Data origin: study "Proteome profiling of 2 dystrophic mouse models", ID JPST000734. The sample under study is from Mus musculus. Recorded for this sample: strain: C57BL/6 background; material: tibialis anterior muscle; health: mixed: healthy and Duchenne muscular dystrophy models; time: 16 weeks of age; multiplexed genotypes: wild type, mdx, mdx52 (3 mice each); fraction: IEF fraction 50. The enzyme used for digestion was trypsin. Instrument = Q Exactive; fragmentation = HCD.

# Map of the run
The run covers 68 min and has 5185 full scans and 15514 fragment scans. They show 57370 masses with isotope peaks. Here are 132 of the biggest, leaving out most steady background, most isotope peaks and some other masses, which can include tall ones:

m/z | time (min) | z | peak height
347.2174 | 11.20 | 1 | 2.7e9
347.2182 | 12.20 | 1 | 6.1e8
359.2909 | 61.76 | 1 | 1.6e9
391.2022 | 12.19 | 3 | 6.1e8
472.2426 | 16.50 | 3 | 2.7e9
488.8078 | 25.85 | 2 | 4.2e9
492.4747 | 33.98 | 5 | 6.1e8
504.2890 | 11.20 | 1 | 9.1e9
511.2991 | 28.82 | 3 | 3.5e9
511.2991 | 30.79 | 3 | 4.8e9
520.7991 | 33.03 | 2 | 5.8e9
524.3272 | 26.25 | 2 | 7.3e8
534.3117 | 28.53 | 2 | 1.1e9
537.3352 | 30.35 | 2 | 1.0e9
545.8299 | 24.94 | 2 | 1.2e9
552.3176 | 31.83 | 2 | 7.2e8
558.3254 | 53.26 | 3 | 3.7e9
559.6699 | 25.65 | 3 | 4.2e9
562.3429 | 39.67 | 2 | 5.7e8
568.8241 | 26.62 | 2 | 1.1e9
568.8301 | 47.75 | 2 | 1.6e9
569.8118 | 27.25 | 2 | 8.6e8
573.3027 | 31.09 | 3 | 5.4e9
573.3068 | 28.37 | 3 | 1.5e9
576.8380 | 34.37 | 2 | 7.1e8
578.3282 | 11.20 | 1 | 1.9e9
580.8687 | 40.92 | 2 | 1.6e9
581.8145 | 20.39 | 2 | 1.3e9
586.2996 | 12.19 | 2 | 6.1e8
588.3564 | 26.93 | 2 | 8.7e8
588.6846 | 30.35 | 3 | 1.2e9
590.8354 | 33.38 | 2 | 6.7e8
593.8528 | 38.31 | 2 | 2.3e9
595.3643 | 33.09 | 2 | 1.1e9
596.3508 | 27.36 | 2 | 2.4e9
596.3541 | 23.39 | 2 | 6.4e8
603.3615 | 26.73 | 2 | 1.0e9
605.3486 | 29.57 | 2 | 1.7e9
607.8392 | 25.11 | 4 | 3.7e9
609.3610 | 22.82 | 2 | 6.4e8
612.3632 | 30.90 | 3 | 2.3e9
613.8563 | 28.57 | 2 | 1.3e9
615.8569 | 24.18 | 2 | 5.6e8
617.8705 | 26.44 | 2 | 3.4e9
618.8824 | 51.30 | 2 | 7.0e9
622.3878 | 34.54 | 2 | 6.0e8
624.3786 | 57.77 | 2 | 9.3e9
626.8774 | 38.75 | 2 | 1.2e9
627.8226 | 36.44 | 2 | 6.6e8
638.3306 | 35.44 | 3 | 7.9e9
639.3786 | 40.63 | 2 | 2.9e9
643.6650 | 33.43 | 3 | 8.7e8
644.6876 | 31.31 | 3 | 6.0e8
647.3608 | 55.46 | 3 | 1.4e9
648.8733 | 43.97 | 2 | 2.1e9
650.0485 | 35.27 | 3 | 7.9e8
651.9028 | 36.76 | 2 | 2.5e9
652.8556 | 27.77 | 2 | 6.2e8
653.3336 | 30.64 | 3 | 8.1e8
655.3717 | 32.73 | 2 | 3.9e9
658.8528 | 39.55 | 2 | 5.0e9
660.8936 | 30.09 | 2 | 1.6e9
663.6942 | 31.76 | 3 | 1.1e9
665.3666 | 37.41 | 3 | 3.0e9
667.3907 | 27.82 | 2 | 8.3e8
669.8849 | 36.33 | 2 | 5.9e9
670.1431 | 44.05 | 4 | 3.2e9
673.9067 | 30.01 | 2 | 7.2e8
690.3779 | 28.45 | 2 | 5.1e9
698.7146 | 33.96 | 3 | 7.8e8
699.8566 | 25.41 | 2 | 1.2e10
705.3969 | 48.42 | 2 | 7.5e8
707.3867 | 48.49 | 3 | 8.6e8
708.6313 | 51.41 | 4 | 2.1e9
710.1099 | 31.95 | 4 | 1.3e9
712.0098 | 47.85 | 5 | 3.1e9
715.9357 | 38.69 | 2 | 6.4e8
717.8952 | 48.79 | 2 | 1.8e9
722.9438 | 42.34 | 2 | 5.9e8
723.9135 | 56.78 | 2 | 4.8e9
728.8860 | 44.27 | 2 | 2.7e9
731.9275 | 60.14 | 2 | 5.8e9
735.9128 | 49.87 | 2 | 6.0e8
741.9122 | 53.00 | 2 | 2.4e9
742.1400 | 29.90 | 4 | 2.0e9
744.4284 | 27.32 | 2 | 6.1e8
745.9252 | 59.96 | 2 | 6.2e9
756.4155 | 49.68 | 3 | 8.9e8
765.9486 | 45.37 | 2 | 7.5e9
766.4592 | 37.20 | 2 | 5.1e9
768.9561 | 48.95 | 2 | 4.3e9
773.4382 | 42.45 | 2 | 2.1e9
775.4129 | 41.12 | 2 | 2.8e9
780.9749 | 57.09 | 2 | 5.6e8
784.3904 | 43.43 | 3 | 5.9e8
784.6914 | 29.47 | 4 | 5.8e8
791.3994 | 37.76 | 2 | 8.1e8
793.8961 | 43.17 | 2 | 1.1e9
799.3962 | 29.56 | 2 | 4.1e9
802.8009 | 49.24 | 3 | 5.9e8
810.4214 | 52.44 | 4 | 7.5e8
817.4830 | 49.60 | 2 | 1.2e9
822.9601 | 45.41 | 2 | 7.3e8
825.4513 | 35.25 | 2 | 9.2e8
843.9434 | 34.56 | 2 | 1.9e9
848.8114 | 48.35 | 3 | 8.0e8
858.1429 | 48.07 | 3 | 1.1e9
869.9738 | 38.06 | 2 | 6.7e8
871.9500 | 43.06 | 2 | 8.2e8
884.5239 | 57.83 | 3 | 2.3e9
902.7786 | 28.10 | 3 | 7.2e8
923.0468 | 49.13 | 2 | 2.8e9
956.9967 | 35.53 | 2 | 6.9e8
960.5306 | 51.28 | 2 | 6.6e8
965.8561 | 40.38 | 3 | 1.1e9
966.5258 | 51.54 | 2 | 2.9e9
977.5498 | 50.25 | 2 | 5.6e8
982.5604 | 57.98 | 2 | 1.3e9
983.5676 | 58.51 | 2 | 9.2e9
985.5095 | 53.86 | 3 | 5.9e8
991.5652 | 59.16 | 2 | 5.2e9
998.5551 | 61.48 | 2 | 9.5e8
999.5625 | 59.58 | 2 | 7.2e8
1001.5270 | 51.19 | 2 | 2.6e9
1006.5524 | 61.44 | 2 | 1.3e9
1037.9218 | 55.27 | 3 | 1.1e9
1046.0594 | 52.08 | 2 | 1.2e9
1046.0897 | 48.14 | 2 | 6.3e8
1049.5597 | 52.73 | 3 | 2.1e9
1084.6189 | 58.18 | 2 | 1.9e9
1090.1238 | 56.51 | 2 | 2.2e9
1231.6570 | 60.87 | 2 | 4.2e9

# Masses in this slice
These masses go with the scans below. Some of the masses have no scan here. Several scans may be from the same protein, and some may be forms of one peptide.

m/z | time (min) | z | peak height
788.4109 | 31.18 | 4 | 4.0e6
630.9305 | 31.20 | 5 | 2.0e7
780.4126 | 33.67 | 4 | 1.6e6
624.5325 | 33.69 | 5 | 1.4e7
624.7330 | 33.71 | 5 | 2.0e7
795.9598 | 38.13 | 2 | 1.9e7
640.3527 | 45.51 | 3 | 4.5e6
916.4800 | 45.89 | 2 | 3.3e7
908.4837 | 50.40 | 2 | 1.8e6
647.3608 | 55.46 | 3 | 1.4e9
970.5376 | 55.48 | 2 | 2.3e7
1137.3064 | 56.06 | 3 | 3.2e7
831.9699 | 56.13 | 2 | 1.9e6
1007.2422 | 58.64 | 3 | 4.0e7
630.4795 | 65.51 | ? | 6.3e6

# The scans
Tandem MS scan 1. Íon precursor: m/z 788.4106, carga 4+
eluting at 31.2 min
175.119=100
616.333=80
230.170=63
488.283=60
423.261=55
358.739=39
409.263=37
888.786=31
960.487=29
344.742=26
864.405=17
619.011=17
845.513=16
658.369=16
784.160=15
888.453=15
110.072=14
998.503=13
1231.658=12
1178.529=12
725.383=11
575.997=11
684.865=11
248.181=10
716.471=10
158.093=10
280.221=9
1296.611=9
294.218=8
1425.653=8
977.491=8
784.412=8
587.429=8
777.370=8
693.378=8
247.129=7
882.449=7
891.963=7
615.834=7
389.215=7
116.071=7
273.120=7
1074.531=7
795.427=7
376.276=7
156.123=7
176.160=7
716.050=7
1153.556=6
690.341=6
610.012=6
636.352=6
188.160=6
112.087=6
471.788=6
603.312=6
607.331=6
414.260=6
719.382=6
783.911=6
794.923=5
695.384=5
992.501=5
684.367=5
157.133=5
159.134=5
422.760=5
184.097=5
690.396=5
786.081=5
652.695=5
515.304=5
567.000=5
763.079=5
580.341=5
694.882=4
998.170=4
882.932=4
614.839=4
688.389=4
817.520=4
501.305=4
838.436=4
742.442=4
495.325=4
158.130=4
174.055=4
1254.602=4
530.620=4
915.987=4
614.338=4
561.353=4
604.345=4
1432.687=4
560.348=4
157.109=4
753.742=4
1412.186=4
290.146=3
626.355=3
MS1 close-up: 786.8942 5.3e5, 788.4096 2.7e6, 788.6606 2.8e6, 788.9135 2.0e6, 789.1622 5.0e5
Peptide: (+229.16)-K(+229.16)EEPSSDHK(+229.16)ETW(+31.99)LSSSDVVDR
Match probability: 0.90
Labelled peaks:
110.072,immonium H
112.087,immonium R-NH3
157.109,y(1)-H2O+
158.093,y(1)-NH3+
175.119,y(1)+
230.170,whole tag
273.120,y(2)-NH3+
290.146,y(2)+
294.218,b(1)++
358.739,b(2)++
389.215,y(3)+
414.260,b(3)-H2O++
423.261,b(3)++
471.788,b(4)++
488.283,y(4)+
495.325,internal HK(+229.16)
515.304,b(5)++
575.997,b(9)+++
587.429,b(1)+
603.312,y(5)+
607.331,b(7)-H2O++
616.333,b(7)++
619.011,b(10)+++
652.695,b(11)+++
684.865,b(8)++
690.341,y(6)+
716.471,b(2)+
725.383,b(12)+++
763.079,b(13)+++
777.370,y(7)+
783.911,prec-H2O++++
784.160,prec-NH3++++
784.412,prec-NH3++++ M+1
817.520,a(3)+
845.513,b(3)+
864.405,y(8)+
888.453,b(17)+++
888.786,b(17)+++ M+1
891.963,y(13)++
960.487,y(14)++
977.491,y(9)+
1153.556,y(18)++
1178.529,y(10)-NH3+
1231.658,b(7)+
1296.611,y(11)+
1425.653,y(12)+

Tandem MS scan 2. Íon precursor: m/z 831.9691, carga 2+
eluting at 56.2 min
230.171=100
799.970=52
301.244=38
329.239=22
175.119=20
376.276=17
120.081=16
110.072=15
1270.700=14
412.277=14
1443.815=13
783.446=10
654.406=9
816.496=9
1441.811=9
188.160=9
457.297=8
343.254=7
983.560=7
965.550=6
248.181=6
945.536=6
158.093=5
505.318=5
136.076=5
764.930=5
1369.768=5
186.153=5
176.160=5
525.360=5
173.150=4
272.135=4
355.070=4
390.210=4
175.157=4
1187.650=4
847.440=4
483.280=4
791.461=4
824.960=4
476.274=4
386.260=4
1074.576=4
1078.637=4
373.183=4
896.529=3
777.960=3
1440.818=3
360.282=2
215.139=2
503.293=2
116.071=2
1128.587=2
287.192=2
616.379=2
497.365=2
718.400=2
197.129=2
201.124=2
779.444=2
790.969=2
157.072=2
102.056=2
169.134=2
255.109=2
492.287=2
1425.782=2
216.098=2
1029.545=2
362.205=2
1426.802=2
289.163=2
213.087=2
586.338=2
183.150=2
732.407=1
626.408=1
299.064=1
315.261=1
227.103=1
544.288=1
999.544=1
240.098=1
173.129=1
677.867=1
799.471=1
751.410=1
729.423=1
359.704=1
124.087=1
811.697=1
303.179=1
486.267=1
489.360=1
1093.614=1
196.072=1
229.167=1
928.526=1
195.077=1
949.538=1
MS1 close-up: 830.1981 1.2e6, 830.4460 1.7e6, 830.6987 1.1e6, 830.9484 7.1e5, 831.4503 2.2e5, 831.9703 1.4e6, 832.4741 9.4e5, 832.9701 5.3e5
Peptide: (+229.16)-VM(+15.99)LEELSLLTNR
Match probability: 0.99
Labelled peaks:
102.056,immonium E
158.093,y(1)-NH3+
175.119,y(1)+
230.171,whole tag
272.135,y(2)-NH3+
289.163,y(2)+
301.244,a(1)+
329.239,b(1)+
373.183,y(3)-NH3+
390.210,y(3)+
412.277,b(2)-CH4SO+
476.274,b(2)+
486.267,y(4)-NH3+
503.293,y(4)+
525.360,b(3)-CH4SO+
616.379,y(5)+
654.406,b(4)-CH4SO+
718.400,b(4)+
783.446,b(5)-CH4SO+
799.471,y(7)-NH3+
799.970,prec-CH4SO++
816.496,y(7)+
847.440,b(5)+
896.529,b(6)-CH4SO+
945.536,y(8)+
983.560,b(7)-CH4SO+
1029.545,b(7)-H2O+
1074.576,y(9)+
1187.650,y(10)+
1270.700,y(11)-CH4SO+

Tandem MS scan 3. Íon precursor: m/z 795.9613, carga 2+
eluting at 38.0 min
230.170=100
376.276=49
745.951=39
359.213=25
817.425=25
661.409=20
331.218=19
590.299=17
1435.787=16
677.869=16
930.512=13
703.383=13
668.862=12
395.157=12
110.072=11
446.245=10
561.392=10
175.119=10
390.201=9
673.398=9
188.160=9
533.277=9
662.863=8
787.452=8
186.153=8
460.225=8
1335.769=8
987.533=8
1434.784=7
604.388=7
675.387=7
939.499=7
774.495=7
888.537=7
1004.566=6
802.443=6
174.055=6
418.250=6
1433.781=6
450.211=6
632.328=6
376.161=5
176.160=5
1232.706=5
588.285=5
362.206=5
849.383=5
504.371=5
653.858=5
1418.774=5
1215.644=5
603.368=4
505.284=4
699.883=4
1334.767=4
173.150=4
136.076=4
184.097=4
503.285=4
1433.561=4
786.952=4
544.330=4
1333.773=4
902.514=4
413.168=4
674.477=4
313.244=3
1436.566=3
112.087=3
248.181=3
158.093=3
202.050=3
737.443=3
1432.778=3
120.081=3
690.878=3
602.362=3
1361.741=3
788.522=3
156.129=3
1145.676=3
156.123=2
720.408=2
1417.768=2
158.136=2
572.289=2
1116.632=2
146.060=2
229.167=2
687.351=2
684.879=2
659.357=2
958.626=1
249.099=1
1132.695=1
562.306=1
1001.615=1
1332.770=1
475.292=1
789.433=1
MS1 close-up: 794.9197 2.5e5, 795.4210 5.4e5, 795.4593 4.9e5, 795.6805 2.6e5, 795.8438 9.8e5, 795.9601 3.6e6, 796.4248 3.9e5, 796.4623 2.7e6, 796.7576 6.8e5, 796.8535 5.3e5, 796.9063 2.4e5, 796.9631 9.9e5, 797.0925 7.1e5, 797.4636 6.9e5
Peptide: (+229.16)-ESSGLNLGK(+100.02)K(+229.16)
Match probability: 0.90
Labelled peaks:
230.170,whole tag
331.218,a(1)+
359.213,b(1)+
376.276,y(1)+
418.250,a(2)+
446.245,b(2)+
505.284,a(3)+
533.277,b(3)+
562.306,a(4)+
572.289,b(4)-H2O+
590.299,b(4)+
604.388,y(2)+
661.409,y(3)+
675.387,a(5)+
703.383,b(5)+
774.495,y(4)+
786.952,prec-H2O++
787.452,prec-NH3++
789.433,a(6)+
817.425,b(6)+
888.537,y(5)+
902.514,a(7)+
930.512,b(7)+
987.533,b(8)+
1001.615,y(6)+
1145.676,y(8)+
1215.644,b(9)+
1232.706,y(9)+

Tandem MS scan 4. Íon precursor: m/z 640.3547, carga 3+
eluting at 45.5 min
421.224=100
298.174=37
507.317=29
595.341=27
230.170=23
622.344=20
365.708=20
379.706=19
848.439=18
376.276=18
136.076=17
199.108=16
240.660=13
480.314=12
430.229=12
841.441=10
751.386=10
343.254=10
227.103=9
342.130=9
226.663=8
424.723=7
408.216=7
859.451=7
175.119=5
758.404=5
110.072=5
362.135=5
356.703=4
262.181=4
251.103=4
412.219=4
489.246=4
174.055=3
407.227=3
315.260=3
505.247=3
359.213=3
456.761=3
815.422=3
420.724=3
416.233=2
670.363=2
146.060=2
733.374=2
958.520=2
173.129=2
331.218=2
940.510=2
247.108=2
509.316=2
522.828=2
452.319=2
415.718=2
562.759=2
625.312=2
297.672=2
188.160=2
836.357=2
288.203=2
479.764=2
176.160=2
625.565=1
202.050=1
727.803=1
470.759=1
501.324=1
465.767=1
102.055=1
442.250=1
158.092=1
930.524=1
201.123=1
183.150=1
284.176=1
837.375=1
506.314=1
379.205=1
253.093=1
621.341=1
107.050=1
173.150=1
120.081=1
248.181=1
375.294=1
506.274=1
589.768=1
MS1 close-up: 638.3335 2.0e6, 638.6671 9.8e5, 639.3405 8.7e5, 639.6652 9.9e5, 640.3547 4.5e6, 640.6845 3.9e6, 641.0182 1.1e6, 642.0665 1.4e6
Peptide: (+229.16)-LHDYTVLPEDMK(+229.16)
Match probability: 0.90
Labelled peaks:
102.055,immonium E
110.072,immonium H
136.076,immonium Y
173.129,internal TV-CO
199.108,internal PE-CO
201.123,internal TV
227.103,internal PE
230.170,whole tag
240.660,b(2)++
253.093,internal HD
298.174,b(3)++
315.260,a(1)+
342.130,internal PED
343.254,b(1)+
376.276,y(1)+
379.706,b(4)++
415.718,y(5)-H2O++
421.224,b(5)-H2O++
424.723,y(5)++
430.229,b(5)++
452.319,a(2)+
470.759,b(6)-H2O++
479.764,b(6)++
480.314,b(2)+
507.317,y(2)+
595.341,b(3)+
622.344,y(3)+
733.374,y(4)-H2O+
751.386,y(4)+
758.404,b(4)+
841.441,b(5)-H2O+
848.439,y(5)+
859.451,b(5)+
930.524,a(6)+
940.510,b(6)-H2O+
958.520,b(6)+

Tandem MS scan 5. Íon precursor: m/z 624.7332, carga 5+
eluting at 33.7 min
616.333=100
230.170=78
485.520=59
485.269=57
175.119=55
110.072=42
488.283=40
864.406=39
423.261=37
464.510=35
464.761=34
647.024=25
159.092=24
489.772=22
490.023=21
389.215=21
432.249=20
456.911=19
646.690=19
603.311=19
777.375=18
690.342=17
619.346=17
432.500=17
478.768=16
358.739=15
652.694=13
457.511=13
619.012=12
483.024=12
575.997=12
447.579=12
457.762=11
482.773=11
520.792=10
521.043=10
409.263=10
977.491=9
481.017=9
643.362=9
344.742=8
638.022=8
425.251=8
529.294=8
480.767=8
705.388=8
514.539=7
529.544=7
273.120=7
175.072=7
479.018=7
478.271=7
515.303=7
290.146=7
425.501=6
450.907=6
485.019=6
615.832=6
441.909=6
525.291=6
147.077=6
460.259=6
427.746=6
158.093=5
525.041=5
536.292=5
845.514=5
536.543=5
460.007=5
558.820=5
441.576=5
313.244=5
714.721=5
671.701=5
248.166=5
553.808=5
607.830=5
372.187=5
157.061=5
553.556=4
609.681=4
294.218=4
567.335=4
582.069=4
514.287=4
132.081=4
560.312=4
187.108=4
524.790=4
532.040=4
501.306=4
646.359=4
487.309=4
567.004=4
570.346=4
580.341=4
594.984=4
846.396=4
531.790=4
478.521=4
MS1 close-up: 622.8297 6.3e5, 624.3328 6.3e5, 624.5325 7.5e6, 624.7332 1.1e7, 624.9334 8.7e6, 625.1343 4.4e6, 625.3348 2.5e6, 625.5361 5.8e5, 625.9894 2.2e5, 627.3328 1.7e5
Peptide: (+229.16)-K(+229.16)EEPSSDHK(+229.16)ETWLSSSDVVDR with an M+1 precursor
Match probability: 0.99
Labelled peaks:
110.072,immonium H
147.077,internal SS-CO
157.061,internal SS-H2O
158.093,y(1)-NH3+
159.092,immonium W
175.072,internal SS
175.119,y(1)+
230.170,whole tag
273.120,y(2)-NH3+
290.146,y(2)+
294.218,b(1)++
358.739,b(2)++
372.187,y(3)-NH3+
389.215,y(3)+
423.261,b(3)++
456.911,b(8)+++
487.309,internal K(+229.16)E
488.283,y(4)+
515.303,b(5)++
558.820,b(6)++
575.997,b(9)+++
603.311,y(5)+
616.333,b(7)++
619.012,b(10)+++
619.346,b(10)+++ M+1
652.694,b(11)+++
690.342,y(6)+
714.721,b(12)+++
777.375,y(7)+
845.514,b(3)+
846.396,y(8)-H2O+
864.406,y(8)+
977.491,y(9)+

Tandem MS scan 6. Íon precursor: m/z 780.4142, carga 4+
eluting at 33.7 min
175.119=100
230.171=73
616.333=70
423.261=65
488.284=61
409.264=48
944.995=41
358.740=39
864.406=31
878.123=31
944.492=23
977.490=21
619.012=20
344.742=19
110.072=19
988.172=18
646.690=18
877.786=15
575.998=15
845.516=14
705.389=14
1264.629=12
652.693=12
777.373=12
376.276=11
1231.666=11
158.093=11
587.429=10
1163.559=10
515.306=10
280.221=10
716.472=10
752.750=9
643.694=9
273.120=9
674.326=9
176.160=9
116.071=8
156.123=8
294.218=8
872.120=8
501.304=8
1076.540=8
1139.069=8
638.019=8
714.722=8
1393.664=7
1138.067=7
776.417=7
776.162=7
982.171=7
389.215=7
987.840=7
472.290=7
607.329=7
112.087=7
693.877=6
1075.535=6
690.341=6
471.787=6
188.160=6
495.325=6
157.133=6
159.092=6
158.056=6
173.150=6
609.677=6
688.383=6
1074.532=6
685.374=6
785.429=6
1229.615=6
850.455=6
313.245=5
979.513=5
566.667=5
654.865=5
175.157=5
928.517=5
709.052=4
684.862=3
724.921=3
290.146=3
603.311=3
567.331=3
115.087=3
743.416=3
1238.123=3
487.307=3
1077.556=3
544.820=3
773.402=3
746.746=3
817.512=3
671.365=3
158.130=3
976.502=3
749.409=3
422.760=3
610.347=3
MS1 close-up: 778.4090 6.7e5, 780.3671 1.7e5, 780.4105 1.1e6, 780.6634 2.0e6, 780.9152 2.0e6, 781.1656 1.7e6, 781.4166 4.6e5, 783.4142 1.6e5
Against scan 1, this peptide measures about 31.99 Da lighter. The peaks in common include that scan's y(2)+, y(3)+, y(4)+, y(5)+, y(6)+, y(7)+, y(8)+ and y(9)+. Shifted by that mass, divided by the ion's charge: scan 1's b(12)+++ to 714.722, b(17)+++ to 877.786, y(11)+ to 1264.629, y(12)+ to 1393.664, y(14)++ to 944.492.
Peptide: (+229.16)-K(+229.16)EEPSSDHK(+229.16)ETWLSSSDVVDR
Match probability: 0.99
Labelled peaks:
110.072,immonium H
112.087,immonium R-NH3
158.093,y(1)-NH3+
159.092,immonium W
175.119,y(1)+
230.171,whole tag
273.120,y(2)-NH3+
290.146,y(2)+
294.218,b(1)++
358.740,b(2)++
389.215,y(3)+
423.261,b(3)++
471.787,b(4)++
472.290,b(4)++ M+1
487.307,internal K(+229.16)E
488.284,y(4)+
495.325,internal HK(+229.16)
515.306,b(5)++
575.998,b(9)+++
587.429,b(1)+
603.311,y(5)+
607.329,b(7)-H2O++
616.333,b(7)++
619.012,b(10)+++
652.693,b(11)+++
684.862,b(8)++
690.341,y(6)+
714.722,b(12)+++
716.472,b(2)+
776.162,prec-NH3++++
776.417,prec-NH3++++ M+1
777.373,y(7)+
817.512,a(3)+
845.516,b(3)+
864.406,y(8)+
877.786,b(17)+++
878.123,b(17)+++ M+1
944.492,y(14)++
944.995,y(14)++ M+1
977.490,y(9)+
982.171,b(20)+++
1231.666,b(7)+
1264.629,y(11)+
1393.664,y(12)+

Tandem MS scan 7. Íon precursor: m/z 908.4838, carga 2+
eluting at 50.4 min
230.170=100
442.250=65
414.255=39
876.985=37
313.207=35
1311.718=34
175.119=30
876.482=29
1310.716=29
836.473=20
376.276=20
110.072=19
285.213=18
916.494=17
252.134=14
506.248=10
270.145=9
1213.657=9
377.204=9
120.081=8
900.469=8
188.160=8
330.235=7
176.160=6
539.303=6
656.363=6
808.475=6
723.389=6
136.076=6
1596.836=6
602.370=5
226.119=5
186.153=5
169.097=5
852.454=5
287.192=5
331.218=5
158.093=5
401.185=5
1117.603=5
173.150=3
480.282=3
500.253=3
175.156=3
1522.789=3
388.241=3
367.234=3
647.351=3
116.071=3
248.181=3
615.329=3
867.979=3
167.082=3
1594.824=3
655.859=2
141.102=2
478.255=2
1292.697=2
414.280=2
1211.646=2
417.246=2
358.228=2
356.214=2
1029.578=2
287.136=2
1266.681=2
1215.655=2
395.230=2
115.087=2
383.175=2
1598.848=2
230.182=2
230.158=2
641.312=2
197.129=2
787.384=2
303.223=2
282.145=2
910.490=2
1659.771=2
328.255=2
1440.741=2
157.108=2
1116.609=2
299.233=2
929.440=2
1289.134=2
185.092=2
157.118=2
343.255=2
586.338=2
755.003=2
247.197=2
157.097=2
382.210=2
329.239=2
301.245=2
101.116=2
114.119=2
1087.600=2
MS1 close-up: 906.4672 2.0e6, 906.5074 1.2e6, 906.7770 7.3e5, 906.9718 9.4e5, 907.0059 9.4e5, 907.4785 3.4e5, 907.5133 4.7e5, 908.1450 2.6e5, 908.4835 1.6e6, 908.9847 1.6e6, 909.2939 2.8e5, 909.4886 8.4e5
Peptide: (+229.16)-M(+15.99)EPPSIPATMVLER
Match probability: 0.99
Labelled peaks:
157.108,y(1)-H2O+
158.093,y(1)-NH3+
175.119,y(1)+
230.170,whole tag
287.136,y(2)-NH3+
377.204,b(1)+
417.246,y(3)+
442.250,b(2)-CH4SO+
478.255,a(2)+
506.248,b(2)+
539.303,b(3)-CH4SO+
647.351,y(5)+
655.859,y(12)++
723.389,b(5)-CH4SO+
787.384,b(5)+
836.473,b(6)-CH4SO+
876.482,prec-CH4SO++
876.985,prec-CH4SO++ M+1
900.469,b(6)+
916.494,y(8)+
1029.578,y(9)+
1116.609,y(10)+
1213.657,y(11)+
1292.697,y(12)-H2O+
1310.716,y(12)+
1311.718,y(12)+ M+1

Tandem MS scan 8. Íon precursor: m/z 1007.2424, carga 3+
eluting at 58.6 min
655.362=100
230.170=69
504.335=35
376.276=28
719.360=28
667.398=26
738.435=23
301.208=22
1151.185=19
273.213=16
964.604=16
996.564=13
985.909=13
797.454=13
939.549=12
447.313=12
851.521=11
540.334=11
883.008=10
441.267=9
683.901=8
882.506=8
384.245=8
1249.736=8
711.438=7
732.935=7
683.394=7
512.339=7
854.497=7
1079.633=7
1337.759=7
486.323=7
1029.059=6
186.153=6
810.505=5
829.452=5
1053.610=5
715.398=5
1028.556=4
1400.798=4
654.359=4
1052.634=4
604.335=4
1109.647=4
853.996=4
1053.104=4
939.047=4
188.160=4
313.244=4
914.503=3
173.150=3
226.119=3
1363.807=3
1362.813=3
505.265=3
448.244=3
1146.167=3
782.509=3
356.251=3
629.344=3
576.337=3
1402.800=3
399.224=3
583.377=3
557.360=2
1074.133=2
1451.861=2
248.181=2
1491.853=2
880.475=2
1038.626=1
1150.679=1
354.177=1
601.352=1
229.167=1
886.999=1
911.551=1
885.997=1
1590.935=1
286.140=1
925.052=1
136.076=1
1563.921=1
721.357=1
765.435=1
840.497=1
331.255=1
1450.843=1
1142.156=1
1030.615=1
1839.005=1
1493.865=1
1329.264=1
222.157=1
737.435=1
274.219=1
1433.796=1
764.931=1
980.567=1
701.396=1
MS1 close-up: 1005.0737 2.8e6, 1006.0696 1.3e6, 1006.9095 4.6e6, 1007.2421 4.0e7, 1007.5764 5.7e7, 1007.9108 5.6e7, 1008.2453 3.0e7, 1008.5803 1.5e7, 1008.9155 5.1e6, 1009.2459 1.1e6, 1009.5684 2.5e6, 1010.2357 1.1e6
Peptide: (+229.16)-AM(+15.99)GVDPQQK(+229.16)VELGIDLLAYGAK(+229.16)
Match probability: 0.99
Labelled peaks:
136.076,immonium Y
230.170,whole tag
273.213,a(1)+
286.140,internal GID
301.208,b(1)+
354.177,internal PQQ
376.276,y(1)+
384.245,b(2)-CH4SO+
399.224,internal VELG
441.267,b(3)-CH4SO+
447.313,y(2)+
448.244,b(2)+
486.323,y(3)-H2O+
504.335,y(3)+
505.265,b(3)+
540.334,b(4)-CH4SO+
576.337,a(4)+
604.335,b(4)+
655.362,b(5)-CH4SO+
667.398,y(4)+
711.438,internal PQQK(+229.16)
715.398,b(9)++
719.360,b(5)+
737.435,y(12)-H2O++
738.435,y(5)+
764.931,b(10)++
765.435,b(10)++ M+1
810.505,internal PQQK(+229.16)V
829.452,b(11)++
851.521,y(6)+
880.475,b(7)-CH4SO+
885.997,b(12)++
914.503,b(13)++
939.549,internal PQQK(+229.16)VE
964.604,y(7)+
985.909,prec-CH4SO+++
1028.556,b(15)++
1029.059,b(15)++ M+1
1038.626,y(15)++
1079.633,y(8)+
1151.185,y(17)++
1249.736,y(10)+
1362.813,y(11)+
1363.807,y(11)+ M+1
1491.853,y(12)+
1590.935,y(13)+

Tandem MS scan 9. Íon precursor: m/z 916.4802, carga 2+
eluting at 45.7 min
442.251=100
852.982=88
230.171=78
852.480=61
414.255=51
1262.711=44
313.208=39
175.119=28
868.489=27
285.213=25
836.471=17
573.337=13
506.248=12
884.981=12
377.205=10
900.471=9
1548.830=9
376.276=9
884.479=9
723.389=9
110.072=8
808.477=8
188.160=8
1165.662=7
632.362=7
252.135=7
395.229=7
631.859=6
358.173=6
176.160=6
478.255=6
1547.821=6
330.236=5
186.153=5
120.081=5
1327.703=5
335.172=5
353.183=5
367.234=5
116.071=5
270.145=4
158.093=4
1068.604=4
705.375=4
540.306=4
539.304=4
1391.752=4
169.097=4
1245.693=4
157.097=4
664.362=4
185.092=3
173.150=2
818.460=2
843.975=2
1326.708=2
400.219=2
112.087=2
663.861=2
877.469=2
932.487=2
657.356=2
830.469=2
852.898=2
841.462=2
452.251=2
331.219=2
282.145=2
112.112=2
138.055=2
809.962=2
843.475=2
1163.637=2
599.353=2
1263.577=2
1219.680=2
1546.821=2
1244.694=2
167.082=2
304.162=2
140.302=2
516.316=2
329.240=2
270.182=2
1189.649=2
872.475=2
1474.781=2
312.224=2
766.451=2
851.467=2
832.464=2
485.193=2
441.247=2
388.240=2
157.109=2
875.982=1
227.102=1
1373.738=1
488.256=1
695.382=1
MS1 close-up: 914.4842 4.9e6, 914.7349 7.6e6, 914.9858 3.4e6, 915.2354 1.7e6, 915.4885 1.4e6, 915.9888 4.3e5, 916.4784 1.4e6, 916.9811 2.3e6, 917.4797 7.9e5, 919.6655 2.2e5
Relative to scan 7, the neutral mass is about 15.99 Da heavier. Shared peaks include scan 7's b(1)+, b(2)+, b(6)+ and y(1)+. Moved by the same mass, divided by the ion's charge: scan 7's y(8)+ to 932.487, y(12)+ to 1326.708, y(12)++ to 663.861.
Peptide: (+229.16)-M(+15.99)EPPSIPATM(+15.99)VLER
Match probability: 0.90
Labelled peaks:
112.087,immonium R-NH3
157.109,y(1)-H2O+
158.093,y(1)-NH3+
175.119,y(1)+
230.171,whole tag
304.162,y(2)+
377.205,b(1)+
400.219,y(3)-NH3+
442.251,b(2)-CH4SO+
478.255,a(2)+
506.248,b(2)+
516.316,y(4)+
539.304,b(3)-CH4SO+
599.353,y(5)-CH4SO+
631.859,y(12)-CH4SO++
632.362,y(12)-CH4SO++ M+1
663.861,y(12)++
723.389,b(5)-CH4SO+
836.471,b(6)-CH4SO+
868.489,y(8)-CH4SO+
872.475,a(6)+
884.479,prec-CH4SO++
884.981,prec-CH4SO++ M+1
900.471,b(6)+
932.487,y(8)+
1068.604,y(10)-CH4SO+
1165.662,y(11)-CH4SO+
1262.711,y(12)-CH4SO+
1326.708,y(12)+
1391.752,y(13)-CH4SO+

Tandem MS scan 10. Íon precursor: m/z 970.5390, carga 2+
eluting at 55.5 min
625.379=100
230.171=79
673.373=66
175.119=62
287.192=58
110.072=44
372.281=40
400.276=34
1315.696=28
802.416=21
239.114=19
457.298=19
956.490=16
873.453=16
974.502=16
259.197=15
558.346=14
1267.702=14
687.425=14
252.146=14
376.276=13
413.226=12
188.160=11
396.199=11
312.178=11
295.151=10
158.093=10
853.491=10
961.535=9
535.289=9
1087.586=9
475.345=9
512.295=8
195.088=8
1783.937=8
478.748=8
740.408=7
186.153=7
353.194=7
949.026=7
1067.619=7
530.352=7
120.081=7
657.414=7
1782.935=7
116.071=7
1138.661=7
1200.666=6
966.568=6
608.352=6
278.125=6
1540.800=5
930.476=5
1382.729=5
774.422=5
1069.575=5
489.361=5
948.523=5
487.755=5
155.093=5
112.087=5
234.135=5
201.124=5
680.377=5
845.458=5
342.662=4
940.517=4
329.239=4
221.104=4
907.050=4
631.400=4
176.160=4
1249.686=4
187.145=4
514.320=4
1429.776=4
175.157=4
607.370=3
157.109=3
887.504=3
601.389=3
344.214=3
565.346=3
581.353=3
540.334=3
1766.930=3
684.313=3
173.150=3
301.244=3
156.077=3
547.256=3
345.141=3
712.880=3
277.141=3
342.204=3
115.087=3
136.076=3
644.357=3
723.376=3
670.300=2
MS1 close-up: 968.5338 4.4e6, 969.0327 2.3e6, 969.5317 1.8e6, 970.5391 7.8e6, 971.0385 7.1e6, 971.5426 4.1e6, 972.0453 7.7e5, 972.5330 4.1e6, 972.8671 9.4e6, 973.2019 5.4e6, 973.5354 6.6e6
Peptide: (+229.16)-GIGTDEATIIDIVTHR
Match probability: 0.99
Labelled peaks:
110.072,immonium H
112.087,immonium R-NH3
157.109,y(1)-H2O+
158.093,y(1)-NH3+
175.119,y(1)+
201.124,internal VT
221.104,internal TH-H2O
230.171,whole tag
239.114,internal TH
259.197,a(1)+
287.192,b(1)+
295.151,y(2)-NH3+
312.178,y(2)+
342.204,internal IID
372.281,a(2)+
396.199,y(3)-NH3+
400.276,b(2)+
413.226,y(3)+
457.298,b(3)+
512.295,y(4)+
530.352,a(4)+
540.334,b(4)-H2O+
558.346,b(4)+
607.370,y(5)-H2O+
608.352,y(5)-NH3+
625.379,y(5)+
673.373,b(5)+
723.376,y(6)-NH3+
740.408,y(6)+
774.422,a(6)+
802.416,b(6)+
845.458,a(7)+
853.491,y(7)+
873.453,b(7)+
956.490,b(8)-H2O+
961.535,prec-H2O++
966.568,y(8)+
974.502,b(8)+
1067.619,y(9)+
1069.575,b(9)-H2O+
1087.586,b(9)+
1138.661,y(10)+
1200.666,b(10)+
1249.686,y(11)-H2O+
1267.702,y(11)+
1315.696,b(11)+
1382.729,y(12)+
1540.800,y(14)+

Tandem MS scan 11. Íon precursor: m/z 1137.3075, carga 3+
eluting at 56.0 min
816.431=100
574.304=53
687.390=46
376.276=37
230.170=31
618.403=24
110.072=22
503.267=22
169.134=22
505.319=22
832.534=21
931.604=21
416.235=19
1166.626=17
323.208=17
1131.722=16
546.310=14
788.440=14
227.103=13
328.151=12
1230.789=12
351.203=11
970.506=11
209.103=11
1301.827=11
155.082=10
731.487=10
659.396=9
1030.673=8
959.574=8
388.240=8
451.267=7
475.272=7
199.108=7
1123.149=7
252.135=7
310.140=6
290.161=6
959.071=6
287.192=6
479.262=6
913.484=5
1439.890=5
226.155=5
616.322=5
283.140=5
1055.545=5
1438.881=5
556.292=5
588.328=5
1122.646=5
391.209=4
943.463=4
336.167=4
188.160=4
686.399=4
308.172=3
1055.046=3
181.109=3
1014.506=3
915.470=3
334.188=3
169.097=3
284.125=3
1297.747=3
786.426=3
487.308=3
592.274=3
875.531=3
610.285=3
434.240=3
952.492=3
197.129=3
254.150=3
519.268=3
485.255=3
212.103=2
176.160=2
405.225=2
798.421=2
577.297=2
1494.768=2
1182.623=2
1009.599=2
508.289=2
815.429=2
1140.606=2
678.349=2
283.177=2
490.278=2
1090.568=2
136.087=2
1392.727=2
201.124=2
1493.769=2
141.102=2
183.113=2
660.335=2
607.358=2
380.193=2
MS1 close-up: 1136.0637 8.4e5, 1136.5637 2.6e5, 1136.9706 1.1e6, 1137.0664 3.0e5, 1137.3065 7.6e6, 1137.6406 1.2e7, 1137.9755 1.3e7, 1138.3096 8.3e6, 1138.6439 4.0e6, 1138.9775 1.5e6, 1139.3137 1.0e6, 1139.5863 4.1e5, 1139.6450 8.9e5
Peptide: (+229.16)-GESALEPGPVPETPAGGPVHAVTVVTLLEK(+229.16)
Match probability: 0.99
Labelled peaks:
110.072,immonium H
141.102,internal PA-CO
155.082,internal PG
169.097,internal PA
169.134,internal PV-CO
181.109,internal HA-CO
183.113,internal VT-H2O
197.129,internal PV
199.108,internal TP
201.124,internal VT
209.103,internal HA
212.103,internal GGP
227.103,internal EP
230.170,whole tag
252.135,internal PGP
254.150,internal GPV
283.140,internal PAGG
284.125,internal EPG
287.192,b(1)+
308.172,internal VHA
310.140,internal PET-H2O
328.151,internal PET
334.188,internal PVH
351.203,internal PGPV
376.276,y(1)+
380.193,internal PAGGP
388.240,a(2)+
391.209,internal GPVH
405.225,internal PVHA
416.235,b(2)+
475.272,a(3)+
479.262,internal PAGGPV
485.255,b(3)-H2O+
487.308,y(2)-H2O+
503.267,b(3)+
505.319,y(2)+
546.310,a(4)+
556.292,b(4)-H2O+
574.304,b(4)+
577.297,internal PGPVPE
618.403,y(3)+
659.396,a(5)+
687.390,b(5)+
731.487,y(4)+
788.440,a(6)+
798.421,b(6)-H2O+
816.431,b(6)+
832.534,y(5)+
913.484,b(7)+
931.604,y(6)+
952.492,b(8)-H2O+
959.071,y(17)++
959.574,y(17)++ M+1
970.506,b(8)+
1009.599,y(18)++
1030.673,y(7)+
1055.046,b(20)++
1055.545,b(20)++ M+1
1090.568,b(21)++
1122.646,y(20)++
1123.149,y(20)++ M+1
1131.722,y(8)+
1166.626,b(10)+
1230.789,y(9)+
1297.747,y(24)++
1301.827,y(10)+
1392.727,b(12)+
1438.881,y(11)+
1439.890,y(11)+ M+1
1493.769,b(13)+
1494.768,b(13)+ M+1

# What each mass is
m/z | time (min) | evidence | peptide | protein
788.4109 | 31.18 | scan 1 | (+229.16)-K(+229.16)EEPSSDHK(+229.16)ETW(+31.99)LSSSDVVDR | Cmya5
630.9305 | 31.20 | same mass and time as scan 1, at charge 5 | (+229.16)-K(+229.16)EEPSSDHK(+229.16)ETW(+31.99)LSSSDVVDR | Cmya5
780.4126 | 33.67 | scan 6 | (+229.16)-K(+229.16)EEPSSDHK(+229.16)ETWLSSSDVVDR | Cmya5
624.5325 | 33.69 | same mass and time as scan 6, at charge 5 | (+229.16)-K(+229.16)EEPSSDHK(+229.16)ETWLSSSDVVDR | Cmya5
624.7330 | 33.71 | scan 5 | (+229.16)-K(+229.16)EEPSSDHK(+229.16)ETWLSSSDVVDR with an M+1 precursor | Cmya5
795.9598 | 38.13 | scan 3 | (+229.16)-ESSGLNLGK(+100.02)K(+229.16) | Myoz1
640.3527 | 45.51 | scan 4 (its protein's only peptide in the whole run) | (+229.16)-LHDYTVLPEDMK(+229.16) | Nrap (rests on one peptide)
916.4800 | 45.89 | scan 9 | (+229.16)-M(+15.99)EPPSIPATM(+15.99)VLER | Cmya5
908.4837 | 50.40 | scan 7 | (+229.16)-M(+15.99)EPPSIPATMVLER | Cmya5
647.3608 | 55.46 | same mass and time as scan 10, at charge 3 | (+229.16)-GIGTDEATIIDIVTHR | Anxa6
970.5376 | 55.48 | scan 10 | (+229.16)-GIGTDEATIIDIVTHR | Anxa6
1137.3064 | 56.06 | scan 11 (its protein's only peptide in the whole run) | (+229.16)-GESALEPGPVPETPAGGPVHAVTVVTLLEK(+229.16) | Cavin3 (rests on one peptide)
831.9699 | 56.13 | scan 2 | (+229.16)-VM(+15.99)LEELSLLTNR | Myoz1
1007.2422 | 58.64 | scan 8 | (+229.16)-AM(+15.99)GVDPQQK(+229.16)VELGIDLLAYGAK(+229.16) | Myoz1
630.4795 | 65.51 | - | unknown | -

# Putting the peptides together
- Scans 1, 5, 6, 7 and 9: 2 peptides of Cardiomyopathy-associated protein 5 (Cmya5, Q70KF4). These scans cover residues 373-386 and 2155-2175 of its 3739 residues.
- Scans 2, 3 and 8: 3 peptides of Myozenin-1 (Myoz1, Q9JK37). These scans cover residues 28-37, 44-55 and 188-209 of its 296 residues.